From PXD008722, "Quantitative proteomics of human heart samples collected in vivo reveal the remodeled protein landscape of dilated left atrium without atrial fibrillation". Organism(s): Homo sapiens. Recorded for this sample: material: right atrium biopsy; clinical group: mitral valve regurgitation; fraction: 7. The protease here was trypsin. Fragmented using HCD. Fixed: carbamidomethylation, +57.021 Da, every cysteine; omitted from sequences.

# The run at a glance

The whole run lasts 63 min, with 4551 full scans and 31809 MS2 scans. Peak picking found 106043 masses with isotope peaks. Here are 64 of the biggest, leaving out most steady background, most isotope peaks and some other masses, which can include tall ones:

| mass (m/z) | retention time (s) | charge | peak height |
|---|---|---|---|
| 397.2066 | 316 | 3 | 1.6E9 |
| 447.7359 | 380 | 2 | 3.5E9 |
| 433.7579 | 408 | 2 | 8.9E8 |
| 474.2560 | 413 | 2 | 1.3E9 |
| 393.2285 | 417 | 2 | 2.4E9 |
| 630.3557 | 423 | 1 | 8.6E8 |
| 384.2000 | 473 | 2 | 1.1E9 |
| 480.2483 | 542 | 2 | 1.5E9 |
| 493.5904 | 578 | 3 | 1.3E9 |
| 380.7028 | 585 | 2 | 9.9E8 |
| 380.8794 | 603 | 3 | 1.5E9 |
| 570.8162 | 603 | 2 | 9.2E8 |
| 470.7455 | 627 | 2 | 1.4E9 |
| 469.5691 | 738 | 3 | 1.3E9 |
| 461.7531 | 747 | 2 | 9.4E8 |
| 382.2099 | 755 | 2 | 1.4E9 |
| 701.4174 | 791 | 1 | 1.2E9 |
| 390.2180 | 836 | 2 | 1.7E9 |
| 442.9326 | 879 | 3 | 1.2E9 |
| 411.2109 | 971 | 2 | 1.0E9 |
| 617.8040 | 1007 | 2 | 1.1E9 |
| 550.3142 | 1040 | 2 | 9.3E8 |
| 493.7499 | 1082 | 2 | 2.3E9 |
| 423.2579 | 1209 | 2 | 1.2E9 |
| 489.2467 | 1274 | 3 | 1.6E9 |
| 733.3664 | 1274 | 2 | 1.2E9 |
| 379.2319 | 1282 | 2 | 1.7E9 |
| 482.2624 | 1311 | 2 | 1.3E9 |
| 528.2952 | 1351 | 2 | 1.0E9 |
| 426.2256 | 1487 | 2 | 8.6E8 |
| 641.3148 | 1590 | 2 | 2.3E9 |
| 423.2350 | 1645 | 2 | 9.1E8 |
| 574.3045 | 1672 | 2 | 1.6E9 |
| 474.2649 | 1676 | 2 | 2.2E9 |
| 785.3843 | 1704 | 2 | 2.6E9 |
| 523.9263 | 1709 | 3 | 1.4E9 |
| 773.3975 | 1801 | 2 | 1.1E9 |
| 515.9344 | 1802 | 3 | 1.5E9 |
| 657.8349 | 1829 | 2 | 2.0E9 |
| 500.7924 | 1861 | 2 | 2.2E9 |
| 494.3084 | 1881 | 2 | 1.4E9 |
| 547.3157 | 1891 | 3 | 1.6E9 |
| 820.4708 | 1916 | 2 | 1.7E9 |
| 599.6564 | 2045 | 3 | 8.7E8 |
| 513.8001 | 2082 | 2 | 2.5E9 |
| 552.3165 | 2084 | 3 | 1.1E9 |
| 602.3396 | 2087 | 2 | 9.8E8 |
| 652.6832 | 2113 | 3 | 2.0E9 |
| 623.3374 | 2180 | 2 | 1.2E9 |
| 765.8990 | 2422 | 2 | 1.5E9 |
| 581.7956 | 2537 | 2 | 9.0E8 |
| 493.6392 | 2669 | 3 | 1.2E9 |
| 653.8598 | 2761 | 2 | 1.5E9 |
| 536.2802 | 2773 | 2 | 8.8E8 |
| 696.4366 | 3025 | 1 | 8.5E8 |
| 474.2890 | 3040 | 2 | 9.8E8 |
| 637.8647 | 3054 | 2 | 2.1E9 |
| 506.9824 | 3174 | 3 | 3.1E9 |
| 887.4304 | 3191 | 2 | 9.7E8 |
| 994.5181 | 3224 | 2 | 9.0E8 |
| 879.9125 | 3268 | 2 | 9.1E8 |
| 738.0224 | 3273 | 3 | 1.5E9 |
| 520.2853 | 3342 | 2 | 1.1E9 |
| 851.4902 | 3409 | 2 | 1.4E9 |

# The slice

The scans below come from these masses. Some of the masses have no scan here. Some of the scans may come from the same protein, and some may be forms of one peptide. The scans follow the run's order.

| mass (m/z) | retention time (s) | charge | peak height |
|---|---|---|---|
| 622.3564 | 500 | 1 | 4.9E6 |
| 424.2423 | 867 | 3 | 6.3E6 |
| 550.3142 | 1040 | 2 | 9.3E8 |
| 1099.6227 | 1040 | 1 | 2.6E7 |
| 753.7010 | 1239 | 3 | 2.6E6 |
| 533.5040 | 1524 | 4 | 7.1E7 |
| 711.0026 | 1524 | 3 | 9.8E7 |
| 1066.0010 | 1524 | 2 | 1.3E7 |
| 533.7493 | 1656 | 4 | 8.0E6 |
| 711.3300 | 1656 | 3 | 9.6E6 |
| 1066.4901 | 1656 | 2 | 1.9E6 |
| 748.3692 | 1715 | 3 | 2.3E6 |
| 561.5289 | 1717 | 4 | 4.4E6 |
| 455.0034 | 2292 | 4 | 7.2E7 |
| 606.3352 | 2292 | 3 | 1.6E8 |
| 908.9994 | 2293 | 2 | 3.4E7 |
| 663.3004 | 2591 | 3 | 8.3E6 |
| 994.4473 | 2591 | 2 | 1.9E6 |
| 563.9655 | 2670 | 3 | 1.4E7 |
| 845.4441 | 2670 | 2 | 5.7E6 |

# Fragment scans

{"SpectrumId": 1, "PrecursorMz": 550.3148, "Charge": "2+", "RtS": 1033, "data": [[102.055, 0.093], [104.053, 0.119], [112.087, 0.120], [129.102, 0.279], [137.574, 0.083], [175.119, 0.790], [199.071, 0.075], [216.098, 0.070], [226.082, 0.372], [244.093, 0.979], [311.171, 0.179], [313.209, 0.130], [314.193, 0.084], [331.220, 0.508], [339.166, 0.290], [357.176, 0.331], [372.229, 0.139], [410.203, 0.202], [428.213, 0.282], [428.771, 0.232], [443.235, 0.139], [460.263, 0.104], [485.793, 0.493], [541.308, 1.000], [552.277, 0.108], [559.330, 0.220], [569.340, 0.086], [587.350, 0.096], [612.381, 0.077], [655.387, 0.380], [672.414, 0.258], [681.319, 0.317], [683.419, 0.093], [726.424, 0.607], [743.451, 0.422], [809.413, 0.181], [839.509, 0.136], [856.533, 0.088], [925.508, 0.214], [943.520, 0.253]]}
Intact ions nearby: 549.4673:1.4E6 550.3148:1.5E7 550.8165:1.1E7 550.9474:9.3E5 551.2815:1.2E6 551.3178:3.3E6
Peak annotations:
  175.119 y1
  331.220 y2
  460.263 y3
  559.330 y4
  672.414 y5
  743.451 y6
  372.229 y6^2+
  856.533 y7
  428.771 y7^2+
  485.793 y8^2+
  244.093 b2
  357.176 b3
  428.213 b4
  925.508 b8
  313.209 y2-H2O
  314.193 y2-NH3
  443.235 y3-NH3
  655.387 y5-NH3
  726.424 y6-NH3
  839.509 y7-NH3
  226.082 b2-H2O
  339.166 b3-H2O
  410.203 b4-H2O
  102.055 a1
  216.098 a2
  112.087 imm(R-NH3)
Possible identities:
  ENIAIVERR [99%]

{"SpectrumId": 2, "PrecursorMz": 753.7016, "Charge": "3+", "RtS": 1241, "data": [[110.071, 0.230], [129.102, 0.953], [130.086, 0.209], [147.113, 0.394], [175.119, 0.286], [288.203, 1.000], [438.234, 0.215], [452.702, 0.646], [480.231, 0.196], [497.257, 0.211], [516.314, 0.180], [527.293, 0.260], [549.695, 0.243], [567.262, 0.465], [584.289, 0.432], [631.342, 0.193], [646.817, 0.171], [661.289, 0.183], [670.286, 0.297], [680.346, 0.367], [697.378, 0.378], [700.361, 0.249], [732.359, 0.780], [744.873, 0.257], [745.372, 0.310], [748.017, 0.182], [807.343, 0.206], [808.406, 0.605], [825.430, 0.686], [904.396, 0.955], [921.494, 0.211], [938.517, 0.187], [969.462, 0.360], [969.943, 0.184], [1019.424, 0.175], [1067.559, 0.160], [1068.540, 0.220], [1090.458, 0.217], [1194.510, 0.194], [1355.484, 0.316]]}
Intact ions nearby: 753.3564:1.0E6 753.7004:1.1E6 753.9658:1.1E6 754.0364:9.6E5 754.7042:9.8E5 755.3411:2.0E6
Peak annotations:
  175.119 y1
  497.257 y4
  584.289 y5
  697.378 y6
  825.430 y7
  938.517 y8
  1067.559 y9
  129.102 b2^2+
  661.289 b11^2+
  480.231 y4-NH3
  567.262 y5-NH3
  680.346 y6-NH3
  808.406 y7-NH3
  921.494 y8-NH3
  748.017 precursor-NH3^3+
  110.071 imm(H)
Possible identities:
  KKMEGDLNEM(ox)EIQLSHANR [65%]
  KKM(ox)EGDLNEMEIQLSHANR [20%]

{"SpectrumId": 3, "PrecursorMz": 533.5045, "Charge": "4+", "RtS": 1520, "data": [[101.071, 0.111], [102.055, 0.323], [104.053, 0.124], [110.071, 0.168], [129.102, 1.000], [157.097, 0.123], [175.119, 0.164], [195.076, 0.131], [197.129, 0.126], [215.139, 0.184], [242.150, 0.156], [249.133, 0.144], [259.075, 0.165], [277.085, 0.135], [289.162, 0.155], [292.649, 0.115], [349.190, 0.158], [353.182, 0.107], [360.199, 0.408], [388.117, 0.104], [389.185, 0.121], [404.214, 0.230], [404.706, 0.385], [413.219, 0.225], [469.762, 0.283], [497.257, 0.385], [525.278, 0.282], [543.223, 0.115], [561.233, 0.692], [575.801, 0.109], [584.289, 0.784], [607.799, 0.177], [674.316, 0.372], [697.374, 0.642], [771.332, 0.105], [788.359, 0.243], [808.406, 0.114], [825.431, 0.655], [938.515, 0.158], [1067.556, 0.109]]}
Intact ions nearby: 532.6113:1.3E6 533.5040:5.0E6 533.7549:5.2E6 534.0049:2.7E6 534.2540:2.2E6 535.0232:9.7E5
Peak annotations:
  175.119 y1
  289.162 y2
  360.199 y3
  497.257 y4
  249.133 y4^2+
  584.289 y5
  292.649 y5^2+
  697.374 y6
  349.190 y6^2+
  825.431 y7
  413.219 y7^2+
  938.515 y8
  469.762 y8^2+
  1067.556 y9
  607.799 y10^2+
  389.185 b3
  561.233 b5
  674.316 b6
  788.359 b7
  808.406 y7-NH3
  404.214 y7-H2O^2+
  404.706 y7-NH3^2+
  525.278 y9-H2O^2+
  575.801 y10-CH4SO^2+
  543.223 b5-H2O
  771.332 b7-NH3
  242.150 internal IQ
  259.075 internal EM(ox)-H2O
  277.085 internal EM(ox)
  101.071 imm(Q)
  102.055 imm(E)
  104.053 imm(M)
  110.071 imm(H)
Possible identities:
  KMEGDLNEM(ox)EIQLSHANR [99%]

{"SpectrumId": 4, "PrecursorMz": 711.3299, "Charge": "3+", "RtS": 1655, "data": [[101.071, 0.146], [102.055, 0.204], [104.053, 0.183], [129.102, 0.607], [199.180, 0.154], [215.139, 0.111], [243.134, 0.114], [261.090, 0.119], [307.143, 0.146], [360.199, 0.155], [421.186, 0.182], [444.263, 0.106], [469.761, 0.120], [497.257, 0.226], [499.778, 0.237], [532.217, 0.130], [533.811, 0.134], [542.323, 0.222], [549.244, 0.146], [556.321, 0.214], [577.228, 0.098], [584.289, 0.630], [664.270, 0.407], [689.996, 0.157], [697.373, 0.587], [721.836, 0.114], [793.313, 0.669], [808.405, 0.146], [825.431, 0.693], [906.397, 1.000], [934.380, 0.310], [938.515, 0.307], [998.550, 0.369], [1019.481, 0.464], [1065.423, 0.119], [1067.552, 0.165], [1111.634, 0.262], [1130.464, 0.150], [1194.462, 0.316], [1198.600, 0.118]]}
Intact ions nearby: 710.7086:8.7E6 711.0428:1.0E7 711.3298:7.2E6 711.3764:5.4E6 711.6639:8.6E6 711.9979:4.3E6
Against scan 3, the neutral mass is about 0.98 Da heavier. Recurring here: scan 3's y3, y4, y5, y6, y7, y8, y8^2+ and y9.
Peak annotations:
  360.199 y3
  497.257 y4
  584.289 y5
  697.373 y6
  825.431 y7
  938.515 y8
  469.761 y8^2+
  1067.552 y9
  1198.600 y10
  721.836 y12^2+
  577.228 b5
  934.380 b8
  1065.423 b9
  1194.462 b10
  808.405 y7-NH3
  1130.464 b10-CH4SO
  689.996 precursor-CH4SO^3+
  101.071 imm(Q)
  102.055 imm(E)
  104.053 imm(M)
Possible identities:
  KM(ox)EGDLN(deam)EMEIQLSHANR [95%]

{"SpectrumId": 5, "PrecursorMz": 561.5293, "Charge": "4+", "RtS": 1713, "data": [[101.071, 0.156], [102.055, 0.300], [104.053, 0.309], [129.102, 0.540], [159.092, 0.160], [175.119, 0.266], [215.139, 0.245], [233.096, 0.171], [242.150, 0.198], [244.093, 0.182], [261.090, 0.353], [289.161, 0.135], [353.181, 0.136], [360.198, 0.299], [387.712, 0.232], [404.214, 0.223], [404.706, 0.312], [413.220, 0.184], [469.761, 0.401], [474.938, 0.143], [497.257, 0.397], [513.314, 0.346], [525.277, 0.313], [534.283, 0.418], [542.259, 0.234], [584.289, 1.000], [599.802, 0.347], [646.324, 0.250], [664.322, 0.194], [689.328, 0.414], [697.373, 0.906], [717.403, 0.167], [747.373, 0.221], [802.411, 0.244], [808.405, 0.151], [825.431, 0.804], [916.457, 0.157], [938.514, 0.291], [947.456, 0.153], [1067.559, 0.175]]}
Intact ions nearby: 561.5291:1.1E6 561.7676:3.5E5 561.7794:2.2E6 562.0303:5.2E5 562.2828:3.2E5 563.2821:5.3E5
Relative to scan 3, the neutral mass is about 112.10 Da heavier. Recurring here: that scan's y4, y5, y6, y7, y7^2+, y8, y8^2+ and y9.
Peak annotations:
  175.119 y1
  289.161 y2
  360.198 y3
  497.257 y4
  584.289 y5
  697.373 y6
  825.431 y7
  413.220 y7^2+
  938.514 y8
  469.761 y8^2+
  1067.559 y9
  534.283 y9^2+
  599.802 y10^2+
  664.322 y11^2+
  129.102 b2^2+
  689.328 b6
  802.411 b7
  916.457 b8
  808.405 y7-NH3
  404.214 y7-H2O^2+
  404.706 y7-NH3^2+
  525.277 y9-H2O^2+
  233.096 internal ME-CO
  242.150 internal IQ
  244.093 internal NE
  261.090 internal ME
  101.071 imm(Q)
  102.055 imm(E)
  104.053 imm(M)
Possible identities:
  KKMEGDLNEMEIQLSHANR [99%]

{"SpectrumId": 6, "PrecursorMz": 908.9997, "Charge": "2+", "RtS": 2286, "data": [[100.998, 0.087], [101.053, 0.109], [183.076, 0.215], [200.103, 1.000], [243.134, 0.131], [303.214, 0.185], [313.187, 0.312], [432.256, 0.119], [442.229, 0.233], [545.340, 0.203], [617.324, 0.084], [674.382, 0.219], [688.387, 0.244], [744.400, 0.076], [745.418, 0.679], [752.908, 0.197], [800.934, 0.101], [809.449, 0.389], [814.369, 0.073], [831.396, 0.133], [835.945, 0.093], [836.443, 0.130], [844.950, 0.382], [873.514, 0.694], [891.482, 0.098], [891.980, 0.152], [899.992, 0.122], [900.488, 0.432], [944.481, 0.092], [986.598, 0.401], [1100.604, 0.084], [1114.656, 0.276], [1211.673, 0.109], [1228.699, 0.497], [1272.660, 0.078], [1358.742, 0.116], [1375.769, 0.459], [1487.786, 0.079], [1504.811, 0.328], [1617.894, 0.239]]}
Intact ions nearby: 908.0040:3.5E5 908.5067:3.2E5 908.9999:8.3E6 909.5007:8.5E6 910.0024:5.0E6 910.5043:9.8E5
Peak annotations:
  303.214 y2
  432.256 y3
  545.340 y4
  674.382 y5
  745.418 y6
  873.514 y7
  986.598 y8
  1114.656 y9
  1228.699 y10
  1375.769 y11
  688.387 y11^2+
  1504.811 y12
  752.908 y12^2+
  1617.894 y13
  809.449 y13^2+
  200.103 b2
  313.187 b3
  442.229 b4
  831.396 b7
  944.481 b8
  1272.660 b11
  835.945 b14^2+
  1211.673 y10-NH3
  1358.742 y11-NH3
  1487.786 y12-NH3
  744.400 y12-NH3^2+
  800.934 y13-NH3^2+
  183.076 b2-NH3
  814.369 b7-NH3
  899.992 precursor-H2O^2+
  900.488 precursor-NH3^2+
  243.134 internal LE
  836.443 b14^2+ 13C
Possible identities:
  AQLEFNQIKAEIERK [99%]

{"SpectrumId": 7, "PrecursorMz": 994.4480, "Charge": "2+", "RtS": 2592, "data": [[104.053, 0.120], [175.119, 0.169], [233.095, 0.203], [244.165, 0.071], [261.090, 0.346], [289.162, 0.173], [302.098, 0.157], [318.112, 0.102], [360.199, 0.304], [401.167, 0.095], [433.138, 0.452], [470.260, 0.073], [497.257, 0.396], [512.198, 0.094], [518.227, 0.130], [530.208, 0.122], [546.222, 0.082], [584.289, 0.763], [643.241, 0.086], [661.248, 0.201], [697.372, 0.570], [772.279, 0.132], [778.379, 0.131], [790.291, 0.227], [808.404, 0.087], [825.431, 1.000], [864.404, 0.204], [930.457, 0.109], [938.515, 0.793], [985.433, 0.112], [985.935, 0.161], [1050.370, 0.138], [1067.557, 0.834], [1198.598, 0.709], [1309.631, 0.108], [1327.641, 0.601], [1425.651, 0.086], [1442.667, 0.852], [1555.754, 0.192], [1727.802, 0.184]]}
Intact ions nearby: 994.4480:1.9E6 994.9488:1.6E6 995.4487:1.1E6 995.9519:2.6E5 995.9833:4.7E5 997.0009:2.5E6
Compared with scan 4, the neutral mass is about 144.09 Da lighter. The peaks in common include that scan's y3, y4, y5, y6, y7, y8, y9 and y10. Shifted by that mass: scan 4's b5 to 433.138 (b4 here), b8 to 790.291 (b7 here), b10 to 1050.370 (b9 here).
Peak annotations:
  175.119 y1
  289.162 y2
  360.199 y3
  497.257 y4
  584.289 y5
  697.372 y6
  825.431 y7
  938.515 y8
  1067.557 y9
  1198.598 y10
  1327.641 y11
  1442.667 y12
  1555.754 y13
  778.379 y13^2+
  1727.802 y15
  864.404 y15^2+
  261.090 b2
  318.112 b3
  433.138 b4
  546.222 b5
  661.248 b6
  790.291 b7
  1050.370 b9
  808.404 y7-NH3
  1309.631 y11-H2O
  1425.651 y12-NH3
  643.241 b6-H2O
  772.279 b7-H2O
  233.095 a2
  518.227 a5
  985.433 precursor-H2O^2+
  985.935 precursor-NH3^2+
  302.098 internal EGD
  401.167 internal GDLN(deam)
  104.053 imm(M)
Possible identities:
  MEGDLN(deam)EMEIQLSHANR [99%]

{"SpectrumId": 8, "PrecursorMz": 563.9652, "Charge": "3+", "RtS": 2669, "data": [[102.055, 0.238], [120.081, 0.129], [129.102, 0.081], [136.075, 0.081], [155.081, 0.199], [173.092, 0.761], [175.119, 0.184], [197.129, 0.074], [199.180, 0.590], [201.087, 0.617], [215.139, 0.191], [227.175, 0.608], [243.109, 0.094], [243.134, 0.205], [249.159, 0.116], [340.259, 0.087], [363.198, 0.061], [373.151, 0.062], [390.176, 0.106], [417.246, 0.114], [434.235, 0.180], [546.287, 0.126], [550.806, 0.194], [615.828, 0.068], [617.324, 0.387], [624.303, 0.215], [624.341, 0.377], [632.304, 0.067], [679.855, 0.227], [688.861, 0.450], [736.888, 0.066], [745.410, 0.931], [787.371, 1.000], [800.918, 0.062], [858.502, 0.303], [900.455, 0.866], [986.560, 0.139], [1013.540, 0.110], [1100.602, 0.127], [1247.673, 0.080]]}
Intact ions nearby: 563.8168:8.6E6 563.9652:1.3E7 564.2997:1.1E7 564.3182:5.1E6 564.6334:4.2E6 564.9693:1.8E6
Peak annotations:
  175.119 y1
  417.246 y3
  546.287 y4
  617.324 y5
  858.502 y7
  986.560 y8
  1100.602 y9
  550.806 y9^2+
  1247.673 y10
  624.341 y10^2+
  688.861 y11^2+
  201.087 b2
  615.828 y10-NH3^2+
  679.855 y11-H2O^2+
  736.888 y12-NH3^2+
  800.918 y13-H2O^2+
  173.092 a2
  215.139 internal Q(deam)L-CO
  243.109 internal NQ
  243.134 internal Q(deam)L
  390.176 internal FNQ
  102.055 imm(E)
  120.081 imm(F)
Possible identities:
  AQ(deam)LEFNQIKAEIER [98%]

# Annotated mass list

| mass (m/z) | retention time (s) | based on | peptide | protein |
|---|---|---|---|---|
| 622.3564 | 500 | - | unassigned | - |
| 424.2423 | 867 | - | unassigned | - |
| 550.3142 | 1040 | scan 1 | ENIAIVERR | MYH6 (or a close relative) |
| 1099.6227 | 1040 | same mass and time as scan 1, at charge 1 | ENIAIVERR | MYH6 (or a close relative) |
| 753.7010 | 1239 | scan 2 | KKMEGDLNEM(ox)EIQLSHANR (site uncertain) | MYH6 (or a close relative) |
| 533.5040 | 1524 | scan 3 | KMEGDLNEM(ox)EIQLSHANR | MYH6 (or a close relative) |
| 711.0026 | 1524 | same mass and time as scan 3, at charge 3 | KMEGDLNEM(ox)EIQLSHANR | MYH6 (or a close relative) |
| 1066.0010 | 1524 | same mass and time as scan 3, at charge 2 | KMEGDLNEM(ox)EIQLSHANR | MYH6 (or a close relative) |
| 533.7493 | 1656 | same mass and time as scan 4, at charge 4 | KM(ox)EGDLN(deam)EMEIQLSHANR | MYH6 (or a close relative) |
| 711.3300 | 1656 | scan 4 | KM(ox)EGDLN(deam)EMEIQLSHANR | MYH6 (or a close relative) |
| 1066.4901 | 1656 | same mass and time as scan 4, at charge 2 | KM(ox)EGDLN(deam)EMEIQLSHANR | MYH6 (or a close relative) |
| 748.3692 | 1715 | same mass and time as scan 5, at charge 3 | KKMEGDLNEMEIQLSHANR | MYH6 (or a close relative) |
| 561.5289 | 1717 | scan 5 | KKMEGDLNEMEIQLSHANR | MYH6 (or a close relative) |
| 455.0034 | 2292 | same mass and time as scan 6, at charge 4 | AQLEFNQIKAEIERK | MYH6 (or a close relative) |
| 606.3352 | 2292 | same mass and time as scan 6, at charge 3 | AQLEFNQIKAEIERK | MYH6 (or a close relative) |
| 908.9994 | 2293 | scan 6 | AQLEFNQIKAEIERK | MYH6 (or a close relative) |
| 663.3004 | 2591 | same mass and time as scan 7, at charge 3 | MEGDLN(deam)EMEIQLSHANR | MYH6 (or a close relative) |
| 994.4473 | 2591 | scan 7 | MEGDLN(deam)EMEIQLSHANR | MYH6 (or a close relative) |
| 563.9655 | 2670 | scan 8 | AQ(deam)LEFNQIKAEIER | MYH6 (or a close relative) |
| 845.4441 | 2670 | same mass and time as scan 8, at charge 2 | AQ(deam)LEFNQIKAEIER | MYH6 (or a close relative) |

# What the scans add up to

- Scans 1, 2, 3, 4, 5, 6, 7 and 8: 6 peptides of Myosin-6 (MYH6, P13533). These scans cover residues 1563-1577, 1618-1636 and 1671-1679 of its 1939 residues. Each could also come from a close relative.